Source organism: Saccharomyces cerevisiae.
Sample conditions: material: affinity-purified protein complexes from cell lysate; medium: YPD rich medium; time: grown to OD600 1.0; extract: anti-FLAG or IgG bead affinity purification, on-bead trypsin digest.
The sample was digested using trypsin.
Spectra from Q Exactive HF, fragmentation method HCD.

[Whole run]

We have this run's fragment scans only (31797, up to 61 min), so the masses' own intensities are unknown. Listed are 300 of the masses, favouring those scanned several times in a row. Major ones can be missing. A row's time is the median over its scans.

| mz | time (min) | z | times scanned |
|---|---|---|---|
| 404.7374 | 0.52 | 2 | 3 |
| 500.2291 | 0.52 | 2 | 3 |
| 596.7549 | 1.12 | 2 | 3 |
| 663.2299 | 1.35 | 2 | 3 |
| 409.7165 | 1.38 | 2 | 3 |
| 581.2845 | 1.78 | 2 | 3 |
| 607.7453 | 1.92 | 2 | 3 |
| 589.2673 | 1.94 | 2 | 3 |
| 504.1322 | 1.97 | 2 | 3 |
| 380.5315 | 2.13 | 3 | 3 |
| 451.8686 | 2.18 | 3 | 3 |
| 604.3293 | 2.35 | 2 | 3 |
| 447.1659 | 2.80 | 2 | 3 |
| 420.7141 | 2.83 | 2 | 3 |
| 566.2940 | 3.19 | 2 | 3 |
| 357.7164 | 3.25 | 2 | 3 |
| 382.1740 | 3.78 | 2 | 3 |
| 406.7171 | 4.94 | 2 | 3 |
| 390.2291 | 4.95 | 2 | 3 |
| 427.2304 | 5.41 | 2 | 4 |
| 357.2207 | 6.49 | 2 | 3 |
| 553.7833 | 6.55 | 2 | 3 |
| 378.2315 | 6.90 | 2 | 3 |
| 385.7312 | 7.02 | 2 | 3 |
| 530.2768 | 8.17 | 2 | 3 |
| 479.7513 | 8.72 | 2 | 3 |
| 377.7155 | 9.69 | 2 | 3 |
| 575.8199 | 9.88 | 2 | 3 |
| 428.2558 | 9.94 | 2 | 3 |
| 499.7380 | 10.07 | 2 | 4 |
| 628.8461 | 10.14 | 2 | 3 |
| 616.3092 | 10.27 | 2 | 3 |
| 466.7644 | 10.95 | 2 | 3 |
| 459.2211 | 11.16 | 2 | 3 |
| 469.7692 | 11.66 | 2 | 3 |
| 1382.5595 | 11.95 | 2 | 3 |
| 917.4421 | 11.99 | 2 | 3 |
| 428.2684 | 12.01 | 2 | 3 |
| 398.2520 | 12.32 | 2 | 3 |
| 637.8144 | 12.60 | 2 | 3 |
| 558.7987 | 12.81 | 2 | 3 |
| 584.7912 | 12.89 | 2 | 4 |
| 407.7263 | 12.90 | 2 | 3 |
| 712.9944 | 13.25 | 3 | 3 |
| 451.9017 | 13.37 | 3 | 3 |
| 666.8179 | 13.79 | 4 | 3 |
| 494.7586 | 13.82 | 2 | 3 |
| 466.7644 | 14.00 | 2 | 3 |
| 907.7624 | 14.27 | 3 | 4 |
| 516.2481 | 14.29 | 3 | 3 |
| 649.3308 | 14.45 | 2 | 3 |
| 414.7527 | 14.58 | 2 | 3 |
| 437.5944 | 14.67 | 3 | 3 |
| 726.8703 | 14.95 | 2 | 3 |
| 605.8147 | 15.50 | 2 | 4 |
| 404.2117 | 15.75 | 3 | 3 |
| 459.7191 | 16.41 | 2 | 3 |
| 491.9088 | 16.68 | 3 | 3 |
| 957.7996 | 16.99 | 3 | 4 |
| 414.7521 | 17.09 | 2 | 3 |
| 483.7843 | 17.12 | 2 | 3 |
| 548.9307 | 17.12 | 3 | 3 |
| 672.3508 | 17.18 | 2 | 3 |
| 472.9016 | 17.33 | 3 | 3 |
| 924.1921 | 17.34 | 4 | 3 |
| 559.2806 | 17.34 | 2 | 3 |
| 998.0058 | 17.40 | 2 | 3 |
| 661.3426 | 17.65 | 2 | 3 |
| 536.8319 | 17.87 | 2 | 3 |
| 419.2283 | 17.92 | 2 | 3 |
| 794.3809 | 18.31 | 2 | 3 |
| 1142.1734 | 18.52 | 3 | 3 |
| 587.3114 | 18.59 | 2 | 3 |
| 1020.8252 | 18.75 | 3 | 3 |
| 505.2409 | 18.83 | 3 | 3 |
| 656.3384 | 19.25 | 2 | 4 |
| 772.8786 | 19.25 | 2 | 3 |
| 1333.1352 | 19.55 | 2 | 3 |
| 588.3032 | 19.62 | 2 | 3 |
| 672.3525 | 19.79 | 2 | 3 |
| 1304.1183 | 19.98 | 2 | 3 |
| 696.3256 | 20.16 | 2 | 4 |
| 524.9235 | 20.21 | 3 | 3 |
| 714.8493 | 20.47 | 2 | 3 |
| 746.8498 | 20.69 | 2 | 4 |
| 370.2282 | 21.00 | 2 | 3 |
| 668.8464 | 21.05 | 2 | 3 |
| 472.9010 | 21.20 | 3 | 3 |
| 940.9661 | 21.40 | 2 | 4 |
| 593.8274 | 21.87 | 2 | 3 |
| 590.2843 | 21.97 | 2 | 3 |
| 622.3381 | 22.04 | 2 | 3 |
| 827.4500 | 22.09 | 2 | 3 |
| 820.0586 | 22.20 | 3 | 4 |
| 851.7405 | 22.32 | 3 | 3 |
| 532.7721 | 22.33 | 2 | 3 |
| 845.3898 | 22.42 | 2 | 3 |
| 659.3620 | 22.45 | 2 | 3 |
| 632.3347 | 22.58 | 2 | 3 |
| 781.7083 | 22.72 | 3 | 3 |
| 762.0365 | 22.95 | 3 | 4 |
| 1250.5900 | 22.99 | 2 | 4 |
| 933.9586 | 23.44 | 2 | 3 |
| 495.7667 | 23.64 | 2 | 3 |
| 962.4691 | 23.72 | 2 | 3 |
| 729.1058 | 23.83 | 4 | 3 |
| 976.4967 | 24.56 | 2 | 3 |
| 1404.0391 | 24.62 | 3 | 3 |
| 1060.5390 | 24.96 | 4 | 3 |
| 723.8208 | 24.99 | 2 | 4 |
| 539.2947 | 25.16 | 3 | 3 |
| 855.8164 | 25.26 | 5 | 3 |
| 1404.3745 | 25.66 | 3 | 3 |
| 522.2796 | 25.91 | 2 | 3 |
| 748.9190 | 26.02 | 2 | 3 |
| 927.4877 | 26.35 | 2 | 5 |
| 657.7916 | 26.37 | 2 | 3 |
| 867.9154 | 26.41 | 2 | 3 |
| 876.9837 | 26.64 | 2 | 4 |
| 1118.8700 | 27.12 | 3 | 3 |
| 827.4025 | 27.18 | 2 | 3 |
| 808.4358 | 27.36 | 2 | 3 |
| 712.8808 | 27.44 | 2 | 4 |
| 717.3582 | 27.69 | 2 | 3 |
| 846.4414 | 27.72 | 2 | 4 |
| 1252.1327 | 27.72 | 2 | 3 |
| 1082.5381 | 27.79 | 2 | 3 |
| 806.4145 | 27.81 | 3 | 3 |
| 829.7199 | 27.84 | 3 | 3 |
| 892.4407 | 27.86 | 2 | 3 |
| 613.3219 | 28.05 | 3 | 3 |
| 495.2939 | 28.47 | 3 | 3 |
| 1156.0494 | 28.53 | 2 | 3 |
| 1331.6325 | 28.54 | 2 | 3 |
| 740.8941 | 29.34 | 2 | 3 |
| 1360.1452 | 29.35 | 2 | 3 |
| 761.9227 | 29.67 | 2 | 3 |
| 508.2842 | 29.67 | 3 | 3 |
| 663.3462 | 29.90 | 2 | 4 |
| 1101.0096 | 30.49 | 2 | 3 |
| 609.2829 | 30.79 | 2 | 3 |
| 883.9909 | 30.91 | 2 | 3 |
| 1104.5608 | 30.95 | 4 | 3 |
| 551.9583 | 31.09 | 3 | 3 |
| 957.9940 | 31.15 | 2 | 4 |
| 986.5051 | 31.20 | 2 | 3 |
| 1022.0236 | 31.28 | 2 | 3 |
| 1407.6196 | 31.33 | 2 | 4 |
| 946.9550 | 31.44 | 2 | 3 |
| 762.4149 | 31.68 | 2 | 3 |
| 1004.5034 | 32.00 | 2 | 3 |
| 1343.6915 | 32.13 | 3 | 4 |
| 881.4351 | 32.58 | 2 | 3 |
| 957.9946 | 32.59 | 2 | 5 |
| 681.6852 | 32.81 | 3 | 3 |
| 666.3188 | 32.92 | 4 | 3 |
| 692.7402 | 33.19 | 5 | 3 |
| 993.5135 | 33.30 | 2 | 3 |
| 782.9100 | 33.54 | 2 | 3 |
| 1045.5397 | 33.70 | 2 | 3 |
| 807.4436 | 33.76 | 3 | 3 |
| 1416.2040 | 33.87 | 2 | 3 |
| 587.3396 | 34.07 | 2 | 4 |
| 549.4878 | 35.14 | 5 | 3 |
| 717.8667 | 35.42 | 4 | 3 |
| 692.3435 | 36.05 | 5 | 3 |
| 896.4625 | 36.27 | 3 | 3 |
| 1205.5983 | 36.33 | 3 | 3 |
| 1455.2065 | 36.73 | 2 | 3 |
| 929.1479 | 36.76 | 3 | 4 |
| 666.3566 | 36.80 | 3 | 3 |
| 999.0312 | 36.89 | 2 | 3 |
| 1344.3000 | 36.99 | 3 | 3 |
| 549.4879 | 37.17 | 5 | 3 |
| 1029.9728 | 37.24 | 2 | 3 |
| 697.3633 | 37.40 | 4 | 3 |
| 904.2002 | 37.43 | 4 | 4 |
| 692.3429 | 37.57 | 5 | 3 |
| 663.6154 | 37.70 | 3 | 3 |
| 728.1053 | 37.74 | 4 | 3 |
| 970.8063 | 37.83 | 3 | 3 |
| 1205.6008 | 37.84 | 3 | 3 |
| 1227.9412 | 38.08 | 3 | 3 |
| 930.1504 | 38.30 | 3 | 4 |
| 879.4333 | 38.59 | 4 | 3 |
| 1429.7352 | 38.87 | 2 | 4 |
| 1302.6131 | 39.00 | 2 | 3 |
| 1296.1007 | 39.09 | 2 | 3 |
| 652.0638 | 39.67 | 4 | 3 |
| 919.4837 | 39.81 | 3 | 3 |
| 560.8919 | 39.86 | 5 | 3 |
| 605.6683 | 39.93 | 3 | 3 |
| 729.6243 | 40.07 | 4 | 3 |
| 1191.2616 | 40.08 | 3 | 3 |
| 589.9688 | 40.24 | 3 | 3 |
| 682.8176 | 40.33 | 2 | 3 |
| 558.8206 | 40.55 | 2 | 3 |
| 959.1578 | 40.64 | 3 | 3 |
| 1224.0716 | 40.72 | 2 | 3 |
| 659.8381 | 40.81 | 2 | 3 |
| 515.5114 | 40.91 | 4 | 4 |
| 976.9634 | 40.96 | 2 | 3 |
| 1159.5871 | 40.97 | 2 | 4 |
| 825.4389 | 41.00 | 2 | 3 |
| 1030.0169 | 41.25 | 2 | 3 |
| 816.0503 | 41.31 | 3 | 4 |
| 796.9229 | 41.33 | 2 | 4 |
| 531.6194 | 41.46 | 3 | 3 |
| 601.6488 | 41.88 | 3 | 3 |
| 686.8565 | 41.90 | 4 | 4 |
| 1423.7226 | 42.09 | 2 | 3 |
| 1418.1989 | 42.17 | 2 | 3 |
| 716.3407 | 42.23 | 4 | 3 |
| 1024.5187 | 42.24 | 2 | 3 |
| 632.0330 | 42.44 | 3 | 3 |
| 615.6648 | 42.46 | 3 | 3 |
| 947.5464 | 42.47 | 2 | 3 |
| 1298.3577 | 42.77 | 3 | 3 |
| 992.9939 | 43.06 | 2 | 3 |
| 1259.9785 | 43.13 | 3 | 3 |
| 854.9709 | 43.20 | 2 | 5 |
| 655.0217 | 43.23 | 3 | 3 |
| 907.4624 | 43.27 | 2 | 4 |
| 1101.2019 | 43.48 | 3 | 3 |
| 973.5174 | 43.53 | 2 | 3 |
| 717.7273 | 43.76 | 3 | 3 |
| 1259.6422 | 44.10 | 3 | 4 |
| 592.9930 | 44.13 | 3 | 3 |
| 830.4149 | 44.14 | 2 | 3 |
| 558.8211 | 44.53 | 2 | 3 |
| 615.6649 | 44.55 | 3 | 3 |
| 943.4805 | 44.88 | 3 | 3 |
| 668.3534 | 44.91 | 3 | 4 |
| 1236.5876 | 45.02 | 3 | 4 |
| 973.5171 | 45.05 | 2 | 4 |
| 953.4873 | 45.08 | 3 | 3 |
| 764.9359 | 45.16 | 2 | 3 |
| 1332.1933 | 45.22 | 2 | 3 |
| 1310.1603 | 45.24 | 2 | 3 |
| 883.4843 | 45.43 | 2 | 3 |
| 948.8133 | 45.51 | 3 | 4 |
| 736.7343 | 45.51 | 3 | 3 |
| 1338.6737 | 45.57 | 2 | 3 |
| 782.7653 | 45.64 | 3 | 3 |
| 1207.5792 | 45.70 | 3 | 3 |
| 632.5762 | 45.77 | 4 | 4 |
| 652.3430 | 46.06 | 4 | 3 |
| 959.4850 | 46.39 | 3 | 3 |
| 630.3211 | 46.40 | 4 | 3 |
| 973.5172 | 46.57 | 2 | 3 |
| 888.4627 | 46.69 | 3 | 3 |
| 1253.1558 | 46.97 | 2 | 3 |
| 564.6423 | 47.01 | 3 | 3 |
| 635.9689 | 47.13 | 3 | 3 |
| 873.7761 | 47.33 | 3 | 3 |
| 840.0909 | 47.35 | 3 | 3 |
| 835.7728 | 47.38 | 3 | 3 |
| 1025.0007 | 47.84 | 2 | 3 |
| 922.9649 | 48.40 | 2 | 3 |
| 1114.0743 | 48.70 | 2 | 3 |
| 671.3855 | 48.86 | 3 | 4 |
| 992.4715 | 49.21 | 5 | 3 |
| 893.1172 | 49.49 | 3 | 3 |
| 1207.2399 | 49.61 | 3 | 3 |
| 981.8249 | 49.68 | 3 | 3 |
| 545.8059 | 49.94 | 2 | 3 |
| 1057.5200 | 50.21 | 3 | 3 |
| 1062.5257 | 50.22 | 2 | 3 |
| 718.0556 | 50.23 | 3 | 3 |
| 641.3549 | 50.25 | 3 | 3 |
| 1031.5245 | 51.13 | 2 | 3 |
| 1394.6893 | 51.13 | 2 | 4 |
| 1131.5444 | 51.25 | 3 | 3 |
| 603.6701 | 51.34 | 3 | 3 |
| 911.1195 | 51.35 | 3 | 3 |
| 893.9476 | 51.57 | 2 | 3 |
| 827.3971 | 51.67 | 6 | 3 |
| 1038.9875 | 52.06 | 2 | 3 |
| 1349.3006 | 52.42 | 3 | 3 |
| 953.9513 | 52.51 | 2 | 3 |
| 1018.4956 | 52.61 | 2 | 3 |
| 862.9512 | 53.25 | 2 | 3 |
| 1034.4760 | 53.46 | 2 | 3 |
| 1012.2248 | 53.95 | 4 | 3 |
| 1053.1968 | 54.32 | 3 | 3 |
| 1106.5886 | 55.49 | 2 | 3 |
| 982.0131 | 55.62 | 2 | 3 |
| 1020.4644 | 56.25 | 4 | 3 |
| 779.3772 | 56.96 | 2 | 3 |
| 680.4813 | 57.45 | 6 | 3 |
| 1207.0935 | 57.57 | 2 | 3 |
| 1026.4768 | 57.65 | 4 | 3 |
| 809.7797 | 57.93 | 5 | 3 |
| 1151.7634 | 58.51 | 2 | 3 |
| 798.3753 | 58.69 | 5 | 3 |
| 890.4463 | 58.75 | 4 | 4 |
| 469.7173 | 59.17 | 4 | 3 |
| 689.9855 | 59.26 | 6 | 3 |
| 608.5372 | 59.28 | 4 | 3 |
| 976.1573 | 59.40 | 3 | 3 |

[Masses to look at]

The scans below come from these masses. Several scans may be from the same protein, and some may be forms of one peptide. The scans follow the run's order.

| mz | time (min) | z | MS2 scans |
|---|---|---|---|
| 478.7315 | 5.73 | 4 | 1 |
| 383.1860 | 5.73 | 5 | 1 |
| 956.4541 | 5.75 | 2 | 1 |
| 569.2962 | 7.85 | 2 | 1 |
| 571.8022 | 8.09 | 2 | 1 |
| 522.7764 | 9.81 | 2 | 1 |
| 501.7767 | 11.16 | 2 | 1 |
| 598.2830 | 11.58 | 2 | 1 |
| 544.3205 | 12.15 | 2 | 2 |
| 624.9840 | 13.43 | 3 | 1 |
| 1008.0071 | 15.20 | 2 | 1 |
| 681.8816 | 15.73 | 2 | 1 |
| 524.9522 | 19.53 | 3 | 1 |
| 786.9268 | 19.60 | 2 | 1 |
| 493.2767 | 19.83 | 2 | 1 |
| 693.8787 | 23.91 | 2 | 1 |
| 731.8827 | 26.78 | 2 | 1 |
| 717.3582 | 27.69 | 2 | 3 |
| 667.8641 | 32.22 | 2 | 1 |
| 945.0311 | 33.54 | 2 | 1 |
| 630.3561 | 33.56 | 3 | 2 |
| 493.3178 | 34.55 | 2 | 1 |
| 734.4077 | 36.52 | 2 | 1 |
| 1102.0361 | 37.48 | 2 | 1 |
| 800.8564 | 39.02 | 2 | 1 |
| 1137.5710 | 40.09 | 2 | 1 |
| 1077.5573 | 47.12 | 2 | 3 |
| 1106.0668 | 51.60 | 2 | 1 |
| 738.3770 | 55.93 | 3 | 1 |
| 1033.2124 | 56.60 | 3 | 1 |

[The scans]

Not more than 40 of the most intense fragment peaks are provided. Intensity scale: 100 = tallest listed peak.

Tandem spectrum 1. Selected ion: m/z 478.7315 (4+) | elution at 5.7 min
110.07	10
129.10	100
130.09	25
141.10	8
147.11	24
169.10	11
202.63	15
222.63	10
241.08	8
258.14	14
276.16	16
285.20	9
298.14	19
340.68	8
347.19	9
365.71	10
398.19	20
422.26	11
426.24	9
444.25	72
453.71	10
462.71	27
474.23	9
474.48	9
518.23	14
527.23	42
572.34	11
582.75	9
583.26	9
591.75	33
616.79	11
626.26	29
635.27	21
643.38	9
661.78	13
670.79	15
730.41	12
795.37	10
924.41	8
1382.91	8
Sequence: RKHEEDEEESAKPAEK - 0.99
From: FK506-binding protein 4 (FPR4, Q06205)
Interpreted peaks:
147.11  y1
276.16  y2
347.19  y3
444.25  y4
222.63  y4²⁺
572.34  y5
643.38  y6
730.41  y7
365.71  y7²⁺
616.79  y11²⁺
285.20  b2
422.26  b3
340.68  b5²⁺
795.37  b6
398.19  b6²⁺
924.41  b7
462.71  b7²⁺
527.23  b8²⁺
591.75  b9²⁺
635.27  b10²⁺
670.79  b11²⁺
129.10  y1-H2O
130.09  y1-NH3
258.14  y2-H2O
426.24  y4-H2O
202.63  b3-H2O²⁺
453.71  b7-H2O²⁺
518.23  b8-H2O²⁺
582.75  b9-H2O²⁺
626.26  b10-H2O²⁺
661.78  b11-H2O²⁺
474.23  p-H2O⁴⁺
474.48  p-NH3⁴⁺
141.10  internal PA-CO
169.10  internal PA
298.14  internal PAE
110.07  H immonium

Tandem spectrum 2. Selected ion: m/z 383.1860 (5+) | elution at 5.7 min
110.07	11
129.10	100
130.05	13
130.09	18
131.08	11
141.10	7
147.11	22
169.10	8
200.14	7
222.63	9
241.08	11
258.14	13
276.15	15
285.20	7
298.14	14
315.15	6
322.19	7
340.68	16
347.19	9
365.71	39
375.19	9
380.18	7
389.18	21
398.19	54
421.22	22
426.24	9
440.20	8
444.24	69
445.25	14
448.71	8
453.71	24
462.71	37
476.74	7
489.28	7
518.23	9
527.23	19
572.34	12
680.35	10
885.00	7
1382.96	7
Same neutral mass as scan 1, at another charge and at about the same time. Recurring here: scan 1's b8²⁺, y1, y2, y3, y4, y4²⁺, y5 and y7²⁺.
Sequence: RKHEEDEEESAKPAEK - 0.99
From: FK506-binding protein 4 (FPR4, Q06205)
Interpreted peaks:
147.11  y1
276.15  y2
347.19  y3
444.24  y4
222.63  y4²⁺
572.34  y5
322.19  y6²⁺
365.71  y7²⁺
285.20  b2
680.35  b5
340.68  b5²⁺
398.19  b6²⁺
462.71  b7²⁺
527.23  b8²⁺
129.10  y1-H2O
130.09  y1-NH3
258.14  y2-H2O
426.24  y4-H2O
421.22  y8-H2O²⁺
389.18  b6-H2O²⁺
453.71  b7-H2O²⁺
518.23  b8-H2O²⁺
141.10  internal PA-CO
169.10  internal PA
200.14  internal AK
298.14  internal PAE
110.07  H immonium

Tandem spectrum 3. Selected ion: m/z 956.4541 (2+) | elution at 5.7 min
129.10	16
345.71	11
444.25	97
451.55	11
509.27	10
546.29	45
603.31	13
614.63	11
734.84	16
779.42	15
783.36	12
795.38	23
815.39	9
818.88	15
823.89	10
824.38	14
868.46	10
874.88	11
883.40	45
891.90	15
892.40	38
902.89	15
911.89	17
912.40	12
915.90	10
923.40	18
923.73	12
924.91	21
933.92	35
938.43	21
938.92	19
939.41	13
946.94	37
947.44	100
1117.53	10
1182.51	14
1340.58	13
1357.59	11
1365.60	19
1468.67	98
Sequence: RKHEEDEEESAKPAEK - 0.90
From: FK506-binding protein 4 (FPR4, Q06205)
Interpreted peaks:
444.25  y4
1117.53  y10
795.38  b6
1182.51  b9
1340.58  b11
1468.67  b12
734.84  b12²⁺
783.36  b13²⁺
818.88  b14²⁺
883.40  b15²⁺
129.10  y1-H2O

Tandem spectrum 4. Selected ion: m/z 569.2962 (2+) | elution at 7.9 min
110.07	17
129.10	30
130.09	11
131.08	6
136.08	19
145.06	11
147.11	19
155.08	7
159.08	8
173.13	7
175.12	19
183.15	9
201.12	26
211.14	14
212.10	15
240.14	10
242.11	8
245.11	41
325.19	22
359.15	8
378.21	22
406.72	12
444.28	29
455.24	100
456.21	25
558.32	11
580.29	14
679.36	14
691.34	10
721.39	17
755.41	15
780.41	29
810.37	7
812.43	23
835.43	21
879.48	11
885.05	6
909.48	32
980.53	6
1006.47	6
Sequence: DLPGPEEKPR - 0.60
From: Heat shock protein homolog SSE2 (SSE2, P32590), if the peptide is right
Interpreted peaks:
175.12  y1
755.41  y6
378.21  y6²⁺
812.43  y7
406.72  y7²⁺
909.48  y8
455.24  y8²⁺
201.12  a2

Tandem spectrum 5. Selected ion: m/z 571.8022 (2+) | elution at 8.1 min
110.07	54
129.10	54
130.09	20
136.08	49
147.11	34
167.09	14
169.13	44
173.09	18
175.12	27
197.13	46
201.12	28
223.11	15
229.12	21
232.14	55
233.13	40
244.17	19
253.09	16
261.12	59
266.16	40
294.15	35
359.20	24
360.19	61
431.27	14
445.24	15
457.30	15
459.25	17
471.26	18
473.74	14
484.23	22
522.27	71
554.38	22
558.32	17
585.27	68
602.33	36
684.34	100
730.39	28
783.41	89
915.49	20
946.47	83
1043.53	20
Sequence: VPYVVTHDGR - 0.99
From: Small ribosomal subunit protein eS4B (RPS4B, P0CX36)
Interpreted peaks:
175.12  y1
232.14  y2
484.23  y4
585.27  y5
684.34  y6
783.41  y7
946.47  y8
473.74  y8²⁺
1043.53  y9
522.27  y9²⁺
197.13  b2
360.19  b3
558.32  b5
169.13  a2
201.12  internal VT
233.13  internal PY-CO
253.09  internal HD
261.12  internal PY
110.07  H immonium
136.08  Y immonium

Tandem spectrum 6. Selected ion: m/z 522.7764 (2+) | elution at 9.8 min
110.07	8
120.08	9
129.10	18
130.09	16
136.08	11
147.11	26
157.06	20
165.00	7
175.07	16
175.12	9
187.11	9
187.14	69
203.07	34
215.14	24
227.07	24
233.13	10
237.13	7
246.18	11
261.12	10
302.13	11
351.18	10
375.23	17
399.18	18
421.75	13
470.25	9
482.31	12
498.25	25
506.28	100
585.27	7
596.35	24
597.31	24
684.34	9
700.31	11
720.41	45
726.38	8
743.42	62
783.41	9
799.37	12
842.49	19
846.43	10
Sequence: SDVFNHVVK - 0.99
From: Alcohol dehydrogenase 2 (ADH2, P00331)
Interpreted peaks:
147.11  y1
246.18  y2
482.31  y4
596.35  y5
743.42  y6
842.49  y7
421.75  y7²⁺
203.07  b2
302.13  b3
700.31  b6
799.37  b7
129.10  y1-H2O
130.09  y1-NH3
470.25  y8-H2O²⁺
175.07  a2
351.18  internal NHV
399.18  internal FNH
498.25  internal VFNH
110.07  H immonium
120.08  F immonium

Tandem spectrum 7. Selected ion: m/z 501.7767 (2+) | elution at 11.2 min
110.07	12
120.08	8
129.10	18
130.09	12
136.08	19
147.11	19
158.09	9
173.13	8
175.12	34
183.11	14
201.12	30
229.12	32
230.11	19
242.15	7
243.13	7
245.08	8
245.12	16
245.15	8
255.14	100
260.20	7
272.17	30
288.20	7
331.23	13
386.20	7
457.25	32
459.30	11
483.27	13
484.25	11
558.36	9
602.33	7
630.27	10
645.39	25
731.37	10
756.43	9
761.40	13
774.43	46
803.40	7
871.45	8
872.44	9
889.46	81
Sequence: IDESVQAIK - 0.99
From: Bifunctional purine biosynthetic protein ADE5,7 (ADE57, P07244)
Interpreted peaks:
147.11  y1
260.20  y2
331.23  y3
558.36  y5
645.39  y6
774.43  y7
889.46  y8
229.12  b2
129.10  y1-H2O
130.09  y1-NH3
756.43  y7-H2O
871.45  y8-H2O
872.44  y8-NH3
201.12  a2
245.08  internal DE
386.20  internal SVQA

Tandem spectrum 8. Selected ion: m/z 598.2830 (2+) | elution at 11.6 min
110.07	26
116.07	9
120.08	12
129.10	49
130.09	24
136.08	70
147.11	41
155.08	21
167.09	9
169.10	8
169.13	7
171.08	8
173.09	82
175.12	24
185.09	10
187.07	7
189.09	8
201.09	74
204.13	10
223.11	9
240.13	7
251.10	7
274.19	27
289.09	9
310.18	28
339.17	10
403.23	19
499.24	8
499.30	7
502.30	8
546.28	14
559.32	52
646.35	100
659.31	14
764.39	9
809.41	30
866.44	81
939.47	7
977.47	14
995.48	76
Sequence: AEEGYSGVEVR - 0.99
From: Small ribosomal subunit protein uS3 (RPS3, P05750)
Interpreted peaks:
175.12  y1
274.19  y2
403.23  y3
502.30  y4
559.32  y5
646.35  y6
809.41  y7
866.44  y8
995.48  y9
201.09  b2
977.47  y9-H2O
173.09  a2
187.07  internal EG
223.11  internal YS-CO
251.10  internal YS
136.08  Y immonium

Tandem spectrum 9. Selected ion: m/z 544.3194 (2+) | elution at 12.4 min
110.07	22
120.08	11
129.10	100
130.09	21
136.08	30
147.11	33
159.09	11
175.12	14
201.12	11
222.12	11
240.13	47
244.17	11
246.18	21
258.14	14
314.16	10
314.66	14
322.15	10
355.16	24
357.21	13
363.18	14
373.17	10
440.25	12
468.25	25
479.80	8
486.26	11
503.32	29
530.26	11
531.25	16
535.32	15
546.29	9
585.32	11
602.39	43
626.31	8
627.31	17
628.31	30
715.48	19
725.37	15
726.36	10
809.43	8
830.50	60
Sequence: EKDIVSAVVK - 0.99
From: Alcohol dehydrogenase 2 (ADH2, P00331)
Interpreted peaks:
147.11  y1
246.18  y2
503.32  y5
602.39  y6
830.50  y8
479.80  y9²⁺
258.14  b2
373.17  b3
486.26  b4
585.32  b5
129.10  y1-H2O
130.09  y1-NH3
240.13  b2-H2O
355.16  b3-H2O
468.25  b4-H2O
726.36  b7-NH3
535.32  p-H2O²⁺
357.21  internal KDI

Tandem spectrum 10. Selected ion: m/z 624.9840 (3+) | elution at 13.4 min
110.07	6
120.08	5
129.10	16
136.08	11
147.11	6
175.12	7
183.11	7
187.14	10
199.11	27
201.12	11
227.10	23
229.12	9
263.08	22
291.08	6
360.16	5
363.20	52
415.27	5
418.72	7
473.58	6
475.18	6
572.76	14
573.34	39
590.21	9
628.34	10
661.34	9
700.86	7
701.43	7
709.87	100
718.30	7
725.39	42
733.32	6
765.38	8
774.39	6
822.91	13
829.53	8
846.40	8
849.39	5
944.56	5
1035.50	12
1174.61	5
Sequence: IDPEPFDDDKKPSTLR - 0.99
From: FK506-binding protein 4 (FPR4, Q06205)
Interpreted peaks:
175.12  y1
573.34  y5
701.43  y6
829.53  y7
415.27  y7²⁺
944.56  y8
1174.61  y10
661.34  y11²⁺
709.87  y12²⁺
774.39  y13²⁺
822.91  y14²⁺
229.12  b2
700.86  y12-H2O²⁺
765.38  y13-H2O²⁺
201.12  a2
199.11  internal PE-CO
227.10  internal PE
360.16  internal PFD
475.18  internal PFDD
590.21  internal PFDDD
718.30  internal PFDDDK
120.08  F immonium

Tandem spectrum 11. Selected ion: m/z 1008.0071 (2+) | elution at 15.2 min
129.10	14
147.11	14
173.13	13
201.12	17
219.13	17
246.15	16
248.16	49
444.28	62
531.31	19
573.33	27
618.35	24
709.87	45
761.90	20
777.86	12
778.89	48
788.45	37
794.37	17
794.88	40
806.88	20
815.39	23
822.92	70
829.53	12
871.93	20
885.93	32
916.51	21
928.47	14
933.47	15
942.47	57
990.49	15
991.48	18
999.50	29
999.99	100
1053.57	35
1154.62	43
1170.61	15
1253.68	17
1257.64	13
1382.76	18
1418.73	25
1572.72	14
Compared with scan 10, this peptide measures about 142.07 Da heavier. Shared peaks include that scan's y5, y7, y12²⁺ and y14²⁺.
Sequence: AAIDPEPFDDDKKPSTLR - 0.60
From: FK506-binding protein 4 (FPR4, Q06205), if the peptide is right
Interpreted peaks:
573.33  y5
829.53  y7
1418.73  y12
709.87  y12²⁺
822.92  y14²⁺
871.93  y15-NH3²⁺
999.50  p-NH3²⁺

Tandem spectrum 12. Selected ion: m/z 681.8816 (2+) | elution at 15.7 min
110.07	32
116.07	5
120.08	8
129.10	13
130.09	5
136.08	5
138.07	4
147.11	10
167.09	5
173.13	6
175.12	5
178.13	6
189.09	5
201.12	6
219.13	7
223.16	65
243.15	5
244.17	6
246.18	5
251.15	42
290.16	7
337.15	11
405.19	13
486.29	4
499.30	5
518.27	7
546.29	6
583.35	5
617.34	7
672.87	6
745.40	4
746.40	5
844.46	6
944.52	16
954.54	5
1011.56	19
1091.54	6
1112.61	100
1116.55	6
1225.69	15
Sequence: HITGGGLVENIPR - 0.90
From: Bifunctional purine biosynthetic protein ADE5,7 (ADE57, P07244)
Interpreted peaks:
175.12  y1
499.30  y4
954.54  y9
1011.56  y10
1112.61  y11
1225.69  y12
251.15  b2
546.29  b11²⁺
223.16  a2
672.87  p-H2O²⁺
110.07  H immonium

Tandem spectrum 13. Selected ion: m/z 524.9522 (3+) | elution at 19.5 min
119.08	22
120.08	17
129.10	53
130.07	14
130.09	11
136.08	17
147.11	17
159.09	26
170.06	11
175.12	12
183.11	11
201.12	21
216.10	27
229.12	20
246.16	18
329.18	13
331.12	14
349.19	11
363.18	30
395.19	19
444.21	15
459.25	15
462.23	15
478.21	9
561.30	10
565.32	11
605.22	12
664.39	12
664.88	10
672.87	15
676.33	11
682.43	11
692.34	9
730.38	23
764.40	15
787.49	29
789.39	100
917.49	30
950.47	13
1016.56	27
Sequence: IDSQIVKPTIDGMR - 0.99
From: Bifunctional purine biosynthetic protein ADE5,7 (ADE57, P07244)
Interpreted peaks:
175.12  y1
363.18  y3
478.21  y4
692.34  y6
789.39  y7
395.19  y7²⁺
917.49  y8
459.25  y8²⁺
1016.56  y9
565.32  y10²⁺
672.87  y12²⁺
730.38  y13²⁺
229.12  b2
444.21  b4
201.12  a2
216.10  internal SQ
329.18  internal SQI
331.12  internal DSQ

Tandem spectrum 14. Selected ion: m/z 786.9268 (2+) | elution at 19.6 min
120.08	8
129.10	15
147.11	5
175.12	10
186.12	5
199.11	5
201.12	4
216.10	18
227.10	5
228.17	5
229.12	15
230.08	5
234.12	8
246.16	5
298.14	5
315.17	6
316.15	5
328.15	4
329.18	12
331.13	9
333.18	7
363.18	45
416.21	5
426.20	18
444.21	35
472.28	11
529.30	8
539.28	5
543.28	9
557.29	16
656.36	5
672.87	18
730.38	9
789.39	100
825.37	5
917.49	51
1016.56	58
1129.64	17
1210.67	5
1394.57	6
Same neutral mass as scan 13, in a different charge state and at about the same time. Recurring here: scan 13's b4, y1, y3, y7, y8, y9, y12²⁺ and y13²⁺.
Sequence: IDSQIVKPTIDGMR - 0.99
From: Bifunctional purine biosynthetic protein ADE5,7 (ADE57, P07244)
Interpreted peaks:
175.12  y1
363.18  y3
789.39  y7
917.49  y8
1016.56  y9
1129.64  y10
672.87  y12²⁺
730.38  y13²⁺
229.12  b2
316.15  b3
444.21  b4
557.29  b5
656.36  b6
1210.67  b11
298.14  b3-H2O
426.20  b4-H2O
539.28  b5-H2O
201.12  a2
416.21  a4
529.30  a5
199.11  internal PT
216.10  internal SQ
228.17  internal VK
329.18  internal SQI
331.13  internal DSQ

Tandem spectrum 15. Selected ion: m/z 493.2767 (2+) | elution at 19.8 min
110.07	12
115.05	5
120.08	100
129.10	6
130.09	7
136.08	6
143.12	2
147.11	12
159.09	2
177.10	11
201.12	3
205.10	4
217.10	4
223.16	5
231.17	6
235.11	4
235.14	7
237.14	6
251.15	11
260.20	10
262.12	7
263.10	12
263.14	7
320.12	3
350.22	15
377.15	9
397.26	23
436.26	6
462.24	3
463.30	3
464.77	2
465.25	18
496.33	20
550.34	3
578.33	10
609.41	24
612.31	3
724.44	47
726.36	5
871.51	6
Sequence: GGFDLVHIK - 0.99
From: Small ribosomal subunit protein eS4B (RPS4B, P0CX36)
Interpreted peaks:
147.11  y1
260.20  y2
397.26  y3
496.33  y4
609.41  y5
724.44  y6
871.51  y7
436.26  y7²⁺
464.77  y8²⁺
115.05  b2
262.12  b3
377.15  b4
726.36  b7
129.10  y1-H2O
130.09  y1-NH3
177.10  internal GF-CO
205.10  internal GF
223.16  internal HI-CO
235.11  internal FD-CO
237.14  internal VH
251.15  internal HI
263.10  internal FD
320.12  internal GFD
350.22  internal LVH
463.30  internal LVHI
465.25  internal DLVH
110.07  H immonium
120.08  F immonium

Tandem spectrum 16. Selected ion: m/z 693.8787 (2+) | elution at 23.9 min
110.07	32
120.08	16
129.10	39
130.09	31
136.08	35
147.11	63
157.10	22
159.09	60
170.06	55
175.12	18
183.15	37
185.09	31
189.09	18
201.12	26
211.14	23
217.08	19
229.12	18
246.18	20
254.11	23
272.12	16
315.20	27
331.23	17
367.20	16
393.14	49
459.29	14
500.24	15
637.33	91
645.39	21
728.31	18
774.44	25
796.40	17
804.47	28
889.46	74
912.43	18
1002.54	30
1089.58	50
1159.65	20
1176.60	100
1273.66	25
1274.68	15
Against scan 7, this peptide measures about 384.20 Da heavier. Shared peaks include scan 7's y1, y3, y6, y7 and y8.
Sequence: IPSSIDESVQAIK - 0.99
From: Bifunctional purine biosynthetic protein ADE5,7 (ADE57, P07244)
Interpreted peaks:
147.11  y1
331.23  y3
459.29  y4
645.39  y6
774.44  y7
889.46  y8
1002.54  y9
1089.58  y10
1176.60  y11
1273.66  y12
637.33  y12²⁺
211.14  b2
129.10  y1-H2O
130.09  y1-NH3
367.20  b4-H2O
183.15  a2
157.10  internal PS-CO
185.09  internal PS
189.09  internal ES-CO
201.12  internal SI
217.08  internal ES
229.12  internal ID
254.11  internal PSS-H2O
272.12  internal PSS
500.24  internal PSSID

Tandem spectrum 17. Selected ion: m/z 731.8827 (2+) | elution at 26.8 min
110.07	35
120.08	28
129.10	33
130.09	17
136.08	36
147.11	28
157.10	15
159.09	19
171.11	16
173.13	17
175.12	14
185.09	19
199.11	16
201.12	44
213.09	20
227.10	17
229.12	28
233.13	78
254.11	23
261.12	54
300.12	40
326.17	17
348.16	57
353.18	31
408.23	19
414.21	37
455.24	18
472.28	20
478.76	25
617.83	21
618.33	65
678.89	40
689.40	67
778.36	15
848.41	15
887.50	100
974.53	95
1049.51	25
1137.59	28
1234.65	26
Sequence: VEPYSPTPALNFK - 0.99
From: FK506-binding protein 4 (FPR4, Q06205)
Interpreted peaks:
147.11  y1
408.23  y3
689.40  y6
887.50  y8
974.53  y9
1137.59  y10
1234.65  y11
617.83  y11²⁺
229.12  b2
326.17  b3
129.10  y1-H2O
130.09  y1-NH3
478.76  y9-H2O²⁺
201.12  a2
157.10  internal SP-CO
171.11  internal PT-CO
185.09  internal SP
199.11  internal PT
227.10  internal EP
233.13  internal PY-CO
261.12  internal PY
348.16  internal PYS
120.08  F immonium
136.08  Y immonium

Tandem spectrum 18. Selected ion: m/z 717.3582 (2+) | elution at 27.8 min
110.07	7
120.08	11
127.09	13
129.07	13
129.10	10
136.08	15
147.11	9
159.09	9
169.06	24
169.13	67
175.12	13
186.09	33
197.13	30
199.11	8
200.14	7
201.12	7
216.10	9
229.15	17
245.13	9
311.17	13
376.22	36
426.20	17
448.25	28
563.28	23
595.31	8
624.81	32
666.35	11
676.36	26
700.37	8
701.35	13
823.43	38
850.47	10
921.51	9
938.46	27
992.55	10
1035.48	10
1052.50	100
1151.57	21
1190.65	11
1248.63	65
Sequence: GQPVNDFIDTATR - 0.90
From: Small ribosomal subunit protein uS3 (RPS3, P05750)
Interpreted peaks:
175.12  y1
448.25  y4
563.28  y5
676.36  y6
823.43  y7
938.46  y8
1052.50  y9
1151.57  y10
1248.63  y11
624.81  y11²⁺
186.09  b2
1035.48  y9-NH3
169.06  b2-NH3
169.13  internal PV-CO
197.13  internal PV
311.17  internal PVN
426.20  internal PVND
120.08  F immonium

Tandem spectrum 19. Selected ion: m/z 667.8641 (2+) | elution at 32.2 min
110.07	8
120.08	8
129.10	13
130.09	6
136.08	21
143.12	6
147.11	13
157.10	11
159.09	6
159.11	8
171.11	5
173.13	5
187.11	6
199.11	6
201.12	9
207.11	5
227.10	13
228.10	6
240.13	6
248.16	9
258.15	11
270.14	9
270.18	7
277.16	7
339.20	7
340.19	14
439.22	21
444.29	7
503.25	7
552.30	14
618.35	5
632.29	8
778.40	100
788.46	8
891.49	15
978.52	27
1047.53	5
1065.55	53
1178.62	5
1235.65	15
Sequence: VGLSSLPEIYEK - 0.99
From: Alcohol dehydrogenase 2 (ADH2, P00331)
Interpreted peaks:
147.11  y1
439.22  y3
552.30  y4
778.40  y6
891.49  y7
978.52  y8
1065.55  y9
1178.62  y10
1235.65  y11
157.10  b2
270.18  b3
130.09  y1-NH3
258.15  y2-H2O
1047.53  y9-H2O
339.20  b4-H2O
129.10  a2
143.12  internal GL-CO
171.11  internal GL
173.13  internal LS-CO
199.11  internal PE-CO
201.12  internal LS
227.10  internal PE
277.16  internal IY
340.19  internal LPE
503.25  internal PEIY
632.29  internal PEIYE
136.08  Y immonium

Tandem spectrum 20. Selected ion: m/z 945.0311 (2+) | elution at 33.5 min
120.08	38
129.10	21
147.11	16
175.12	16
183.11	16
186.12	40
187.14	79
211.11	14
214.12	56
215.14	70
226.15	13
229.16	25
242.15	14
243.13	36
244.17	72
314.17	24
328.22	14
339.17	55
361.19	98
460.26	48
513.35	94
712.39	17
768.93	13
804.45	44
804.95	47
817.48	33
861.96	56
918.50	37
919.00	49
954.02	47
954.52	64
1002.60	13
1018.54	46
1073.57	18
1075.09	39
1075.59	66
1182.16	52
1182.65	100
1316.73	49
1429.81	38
Sequence: NVFVIGEQGKPYISLPK - 0.99
From: Small ribosomal subunit protein eS4B (RPS4B, P0CX36)
Interpreted peaks:
147.11  y1
244.17  y2
817.48  y7
1002.60  y9
1316.73  y12
1429.81  y13
214.12  b2
361.19  b3
460.26  b4
129.10  y1-H2O
226.15  y2-H2O
186.12  a2
120.08  F immonium

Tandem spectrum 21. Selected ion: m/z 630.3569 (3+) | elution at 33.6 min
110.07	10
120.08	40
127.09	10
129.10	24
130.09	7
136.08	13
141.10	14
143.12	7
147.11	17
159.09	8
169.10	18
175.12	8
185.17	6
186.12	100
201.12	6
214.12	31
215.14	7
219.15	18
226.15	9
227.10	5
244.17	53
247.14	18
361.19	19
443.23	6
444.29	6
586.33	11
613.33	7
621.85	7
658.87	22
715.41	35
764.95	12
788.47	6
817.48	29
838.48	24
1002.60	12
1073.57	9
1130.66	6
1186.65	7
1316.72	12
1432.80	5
The same neutral mass as scan 20, in a different charge state and at about the same time. Recurring here: that scan's b2, b3, y1, y2, y7, y9 and y12.
Sequence: NVFVIGEQGKPYISLPK - 0.99
From: Small ribosomal subunit protein eS4B (RPS4B, P0CX36)
Interpreted peaks:
147.11  y1
244.17  y2
817.48  y7
1002.60  y9
1130.66  y10
1316.72  y12
658.87  y12²⁺
715.41  y13²⁺
764.95  y14²⁺
838.48  y15²⁺
214.12  b2
361.19  b3
129.10  y1-H2O
130.09  y1-NH3
226.15  y2-H2O
443.23  b4-NH3
186.12  a2
201.12  internal IS
219.15  internal VF-CO
247.14  internal VF
120.08  F immonium
136.08  Y immonium

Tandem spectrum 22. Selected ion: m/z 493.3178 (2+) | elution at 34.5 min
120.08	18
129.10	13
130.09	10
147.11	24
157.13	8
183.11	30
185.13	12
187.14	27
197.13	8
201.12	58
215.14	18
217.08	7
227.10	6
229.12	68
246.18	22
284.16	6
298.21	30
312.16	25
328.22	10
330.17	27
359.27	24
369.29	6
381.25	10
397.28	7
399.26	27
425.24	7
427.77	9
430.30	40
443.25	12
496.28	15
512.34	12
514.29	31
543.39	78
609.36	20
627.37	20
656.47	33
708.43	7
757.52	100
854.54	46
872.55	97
Sequence: IDTILALVK - 0.99
From: Pyruvate decarboxylase isozyme 1 (PDC1, P06169)
Interpreted peaks:
147.11  y1
246.18  y2
359.27  y3
430.30  y4
543.39  y5
656.47  y6
757.52  y7
872.55  y8
229.12  b2
330.17  b3
443.25  b4
627.37  b6
129.10  y1-H2O
130.09  y1-NH3
854.54  y8-H2O
427.77  y8-H2O²⁺
312.16  b3-H2O
425.24  b4-H2O
609.36  b6-H2O
201.12  a2
157.13  internal LA-CO
185.13  internal LA
187.14  internal TI-CO
197.13  internal TI-H2O
215.14  internal TI
217.08  internal DT
298.21  internal ILA
328.22  internal TIL
397.28  internal LALV
399.26  internal TILA

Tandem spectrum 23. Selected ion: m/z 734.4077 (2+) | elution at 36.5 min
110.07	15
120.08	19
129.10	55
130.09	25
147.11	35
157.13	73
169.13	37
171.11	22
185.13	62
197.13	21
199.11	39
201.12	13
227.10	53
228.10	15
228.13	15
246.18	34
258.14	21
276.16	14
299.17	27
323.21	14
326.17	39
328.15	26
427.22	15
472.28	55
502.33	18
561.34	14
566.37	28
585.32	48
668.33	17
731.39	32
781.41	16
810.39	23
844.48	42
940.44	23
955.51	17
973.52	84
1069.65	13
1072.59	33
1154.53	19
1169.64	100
Sequence: ALNPVELNDLIEK - 0.99
From: Heat shock protein homolog SSE2 (SSE2, P32590)
Interpreted peaks:
147.11  y1
276.16  y2
502.33  y4
731.39  y6
844.48  y7
973.52  y8
1072.59  y9
1169.64  y10
585.32  y10²⁺
185.13  b2
299.17  b3
129.10  y1-H2O
130.09  y1-NH3
258.14  y2-H2O
955.51  y8-H2O
157.13  a2
169.13  internal PV-CO
197.13  internal PV
228.13  internal LN
326.17  internal PVE
668.33  internal PVELND

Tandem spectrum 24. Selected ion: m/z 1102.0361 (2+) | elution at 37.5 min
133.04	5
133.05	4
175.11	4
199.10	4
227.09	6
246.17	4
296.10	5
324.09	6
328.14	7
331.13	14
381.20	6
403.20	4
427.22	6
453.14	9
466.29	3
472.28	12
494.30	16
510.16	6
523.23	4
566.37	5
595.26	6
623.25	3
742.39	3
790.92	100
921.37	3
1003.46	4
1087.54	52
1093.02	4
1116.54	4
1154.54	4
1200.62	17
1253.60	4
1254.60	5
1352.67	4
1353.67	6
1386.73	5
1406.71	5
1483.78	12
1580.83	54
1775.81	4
Sequence: GIC(cam)YEPPSVIPSSELANVDR - 0.90
From: Tubulin alpha-3 chain (TUB3, P09734)
Interpreted peaks:
1087.54  y10
1200.62  y11
1386.73  y13
1483.78  y14
742.39  y14²⁺
1580.83  y15
790.92  y15²⁺
623.25  b5
1003.46  b9
1116.54  b10
595.26  a5
453.14  internal C(cam)YE
494.30  internal PPSVI

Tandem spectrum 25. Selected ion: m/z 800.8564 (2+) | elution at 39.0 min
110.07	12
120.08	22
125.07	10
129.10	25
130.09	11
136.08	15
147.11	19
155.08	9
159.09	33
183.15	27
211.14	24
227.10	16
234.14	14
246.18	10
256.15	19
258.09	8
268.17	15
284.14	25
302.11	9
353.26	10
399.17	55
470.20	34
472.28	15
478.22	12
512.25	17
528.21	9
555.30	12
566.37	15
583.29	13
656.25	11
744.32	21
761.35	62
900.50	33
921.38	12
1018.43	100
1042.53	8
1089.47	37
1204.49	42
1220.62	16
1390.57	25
Sequence: LPWDAPC(cam)PWDESK - 0.99
From: Bifunctional purine biosynthetic protein ADE5,7 (ADE57, P07244)
Interpreted peaks:
147.11  y1
234.14  y2
478.22  y4
761.35  y6
921.38  y7
1018.43  y8
1089.47  y9
1204.49  y10
1390.57  y11
744.32  y12²⁺
211.14  b2
512.25  b4
583.29  b5
129.10  y1-H2O
130.09  y1-NH3
183.15  a2
555.30  a5
256.15  internal PW-CO
258.09  internal PC(cam)
284.14  internal PW
302.11  internal WD
399.17  internal PWD
470.20  internal PWDA
528.21  internal PWDE
656.25  internal PC(cam)PWD
159.09  W immonium

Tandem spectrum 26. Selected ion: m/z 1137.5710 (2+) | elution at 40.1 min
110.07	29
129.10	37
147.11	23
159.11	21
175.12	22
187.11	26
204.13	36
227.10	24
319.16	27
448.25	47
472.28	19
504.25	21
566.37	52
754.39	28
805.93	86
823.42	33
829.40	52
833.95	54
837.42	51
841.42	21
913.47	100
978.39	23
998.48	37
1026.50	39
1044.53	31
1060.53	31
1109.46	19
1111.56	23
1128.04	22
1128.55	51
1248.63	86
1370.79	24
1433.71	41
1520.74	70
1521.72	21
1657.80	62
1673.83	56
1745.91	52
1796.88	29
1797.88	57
Against scan 18, the neutral mass is about 840.43 Da heavier. The peaks in common include scan 18's y1, y4, y7 and y11. Shifted by that mass: scan 18's b2 to 1026.50 (b10 here).
Sequence: ADGFLIHSGQPVNDFIDTATR - 0.90
From: Small ribosomal subunit protein uS3 (RPS3, P05750)
Interpreted peaks:
175.12  y1
448.25  y4
823.42  y7
1248.63  y11
1433.71  y13
1520.74  y14
1657.80  y15
829.40  y15²⁺
1044.53  y19²⁺
504.25  b5
754.39  b7
841.42  b8
1026.50  b10
1128.55  p-H2O²⁺
110.07  H immonium

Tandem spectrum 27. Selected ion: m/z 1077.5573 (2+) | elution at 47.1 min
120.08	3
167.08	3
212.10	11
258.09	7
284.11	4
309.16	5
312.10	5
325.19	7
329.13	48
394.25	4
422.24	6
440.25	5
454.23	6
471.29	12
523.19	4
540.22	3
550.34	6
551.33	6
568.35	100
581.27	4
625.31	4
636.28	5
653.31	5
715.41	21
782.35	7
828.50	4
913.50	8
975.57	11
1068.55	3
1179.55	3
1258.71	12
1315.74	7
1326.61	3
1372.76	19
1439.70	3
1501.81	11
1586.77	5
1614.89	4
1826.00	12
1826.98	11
Sequence: C(cam)PAPNLEGGPSVFIFPPNIK - 0.99
Interpreted peaks:
471.29  y4
568.35  y5
715.41  y6
828.50  y7
975.57  y8
1315.74  y12
1372.76  y13
1501.81  y14
1614.89  y15
1826.00  y17
913.50  y17²⁺
258.09  b2
329.13  b3
540.22  b5
653.31  b6
782.35  b7
1179.55  b12
1326.61  b13
1439.70  b14
1586.77  b15
551.33  y5-NH3
523.19  b5-NH3
636.28  b6-NH3
625.31  a6
1068.55  p-H2O²⁺
212.10  internal PN
309.16  internal PPN
325.19  internal PNL
422.24  internal PPNI
120.08  F immonium

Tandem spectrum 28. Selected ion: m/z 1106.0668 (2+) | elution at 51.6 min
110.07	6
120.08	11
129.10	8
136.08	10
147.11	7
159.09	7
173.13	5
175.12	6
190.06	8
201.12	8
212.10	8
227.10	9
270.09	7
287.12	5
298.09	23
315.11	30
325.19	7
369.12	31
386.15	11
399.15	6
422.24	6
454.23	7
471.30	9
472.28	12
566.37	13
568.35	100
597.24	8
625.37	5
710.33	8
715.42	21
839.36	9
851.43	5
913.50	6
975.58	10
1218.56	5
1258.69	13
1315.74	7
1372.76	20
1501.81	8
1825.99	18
Against scan 27, the neutral mass is about 57.02 Da heavier. Recurring here: that scan's y5, y6, y8, y12, y13, y14, y17 and y17²⁺. Moved by the same mass: that scan's b2 to 315.11, b3 to 386.15, b5 to 597.24, b6 to 710.33, b7 to 839.36.
Sequence: (cam)-C(cam)PAPNLEGGPSVFIFPPNIK - 0.65
Interpreted peaks:
147.11  y1
471.30  y4
568.35  y5
715.42  y6
975.58  y8
1315.74  y12
1372.76  y13
1501.81  y14
1825.99  y17
913.50  y17²⁺
315.11  b2
386.15  b3
597.24  b5
710.33  b6
839.36  b7
129.10  y1-H2O
1218.56  b12-H2O
190.06  a1
287.12  a2
212.10  internal PN
325.19  internal PNL
422.24  internal PPNI
120.08  F immonium

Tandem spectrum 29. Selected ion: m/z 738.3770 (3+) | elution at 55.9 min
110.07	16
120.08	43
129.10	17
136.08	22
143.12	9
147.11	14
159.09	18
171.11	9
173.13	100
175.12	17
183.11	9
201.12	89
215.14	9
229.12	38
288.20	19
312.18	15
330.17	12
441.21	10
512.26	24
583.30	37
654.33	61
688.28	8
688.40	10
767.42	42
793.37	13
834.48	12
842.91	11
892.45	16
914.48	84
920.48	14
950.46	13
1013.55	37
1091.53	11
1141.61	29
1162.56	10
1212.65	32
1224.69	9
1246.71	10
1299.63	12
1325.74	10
Sequence: SLLDDQTDLAQVFLAAAEHR - 0.99
From: Bifunctional purine biosynthetic protein ADE5,7 (ADE57, P07244)
Interpreted peaks:
175.12  y1
312.18  y2
512.26  y4
583.30  y5
654.33  y6
767.42  y7
914.48  y8
1013.55  y9
1141.61  y10
1212.65  y11
1325.74  y12
950.46  y17²⁺
201.12  b2
183.11  b2-H2O
173.13  a2
229.12  internal LD
330.17  internal TDL
110.07  H immonium
120.08  F immonium

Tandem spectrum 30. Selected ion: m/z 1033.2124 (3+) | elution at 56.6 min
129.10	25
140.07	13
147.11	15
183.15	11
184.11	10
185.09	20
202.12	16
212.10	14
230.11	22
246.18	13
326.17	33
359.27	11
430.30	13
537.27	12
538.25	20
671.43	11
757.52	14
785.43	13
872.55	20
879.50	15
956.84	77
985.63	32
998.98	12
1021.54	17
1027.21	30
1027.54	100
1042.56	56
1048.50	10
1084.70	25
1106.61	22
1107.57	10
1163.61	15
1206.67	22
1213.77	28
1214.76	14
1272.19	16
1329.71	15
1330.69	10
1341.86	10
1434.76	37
Against scan 22, the neutral mass is about 2111.99 Da heavier. Recurring here: that scan's y1, y2, y3, y4, y7 and y8.
Sequence: QTPIDMSLKPNDAESEKEVIDTILALVK - 0.99
From: Pyruvate decarboxylase isozyme 1 (PDC1, P06169)
Interpreted peaks:
147.11  y1
246.18  y2
359.27  y3
430.30  y4
757.52  y7
872.55  y8
985.63  y9
1084.70  y10
671.43  y12²⁺
879.50  y16²⁺
1042.56  y19²⁺
1106.61  y20²⁺
1206.67  y22²⁺
1272.19  y23²⁺
1329.71  y24²⁺
1434.76  y26²⁺
230.11  b2
129.10  y1-H2O
212.10  b2-H2O
537.27  b5-H2O
538.25  b5-NH3
1048.50  b19-NH3²⁺
202.12  a2
1027.21  p-H2O³⁺
1027.54  p-NH3³⁺
326.17  internal PID

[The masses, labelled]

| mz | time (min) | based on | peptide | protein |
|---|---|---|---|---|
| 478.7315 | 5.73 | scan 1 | RKHEEDEEESAKPAEK | FPR4 |
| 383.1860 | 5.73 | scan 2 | RKHEEDEEESAKPAEK | FPR4 |
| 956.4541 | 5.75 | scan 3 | RKHEEDEEESAKPAEK | FPR4 |
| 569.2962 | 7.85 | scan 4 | DLPGPEEKPR (uncertain) | SSE2, if the peptide is right |
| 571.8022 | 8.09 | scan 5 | VPYVVTHDGR | RPS4B |
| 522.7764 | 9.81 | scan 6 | SDVFNHVVK | ADH2 |
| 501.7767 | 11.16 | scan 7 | IDESVQAIK | ADE57 |
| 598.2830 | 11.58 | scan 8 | AEEGYSGVEVR | RPS3 |
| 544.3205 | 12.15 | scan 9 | EKDIVSAVVK | ADH2 |
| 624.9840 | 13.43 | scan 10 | IDPEPFDDDKKPSTLR | FPR4 |
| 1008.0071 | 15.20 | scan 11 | AAIDPEPFDDDKKPSTLR (uncertain) | FPR4, if the peptide is right |
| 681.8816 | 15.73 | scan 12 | HITGGGLVENIPR | ADE57 |
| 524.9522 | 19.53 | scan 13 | IDSQIVKPTIDGMR | ADE57 |
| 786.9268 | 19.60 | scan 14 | IDSQIVKPTIDGMR | ADE57 |
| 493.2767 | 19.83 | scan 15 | GGFDLVHIK | RPS4B |
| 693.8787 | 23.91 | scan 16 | IPSSIDESVQAIK | ADE57 |
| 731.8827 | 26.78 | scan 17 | VEPYSPTPALNFK | FPR4 |
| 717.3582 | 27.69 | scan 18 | GQPVNDFIDTATR | RPS3 |
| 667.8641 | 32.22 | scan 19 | VGLSSLPEIYEK | ADH2 |
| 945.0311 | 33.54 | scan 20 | NVFVIGEQGKPYISLPK | RPS4B |
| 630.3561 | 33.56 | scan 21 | NVFVIGEQGKPYISLPK | RPS4B |
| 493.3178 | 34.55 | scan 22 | IDTILALVK | PDC1 |
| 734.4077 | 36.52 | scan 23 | ALNPVELNDLIEK | SSE2 |
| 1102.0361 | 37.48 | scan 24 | GIC(cam)YEPPSVIPSSELANVDR | TUB3 |
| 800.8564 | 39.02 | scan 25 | LPWDAPC(cam)PWDESK | ADE57 |
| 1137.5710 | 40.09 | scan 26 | ADGFLIHSGQPVNDFIDTATR | RPS3 |
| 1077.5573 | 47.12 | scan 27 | C(cam)PAPNLEGGPSVFIFPPNIK | - |
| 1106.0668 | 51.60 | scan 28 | (cam)-C(cam)PAPNLEGGPSVFIFPPNIK (uncertain) | - |
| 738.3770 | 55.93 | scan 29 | SLLDDQTDLAQVFLAAAEHR | ADE57 |
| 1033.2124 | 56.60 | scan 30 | QTPIDMSLKPNDAESEKEVIDTILALVK | PDC1 |

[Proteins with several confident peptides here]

- Scans 1, 2, 3, 10 and 17: 3 peptides of FK506-binding protein 4 (FPR4, Q06205). These scans cover residues 14-26, 38-53 and 243-258 of its 392 residues. Scan 11 may belong here too.
- Scans 5, 15, 20 and 21: 3 peptides of Small ribosomal subunit protein eS4B (RPS4B, P0CX36). These scans cover residues 136-145, 203-211 and 224-240 of its 261 residues.
- Scans 6, 9 and 19: 3 peptides of Alcohol dehydrogenase 2 (ADH2, P00331). These scans cover residues 225-234, 279-287 and 321-332 of its 348 residues.
- Scans 7, 12, 13, 14, 16, 25 and 29: 6 peptides of Bifunctional purine biosynthetic protein ADE5,7 (ADE57, P07244). These scans cover residues 163-175, 254-267, 313-332, 654-666 and 697-709 of its 802 residues.
- Scans 8, 18 and 26: 3 peptides of Small ribosomal subunit protein uS3 (RPS3, P05750). These scans cover residues 30-40 and 153-173 of its 240 residues.
- Scans 22 and 30: 2 peptides of Pyruvate decarboxylase isozyme 1 (PDC1, P06169). These scans cover residues 182-209 of its 563 residues.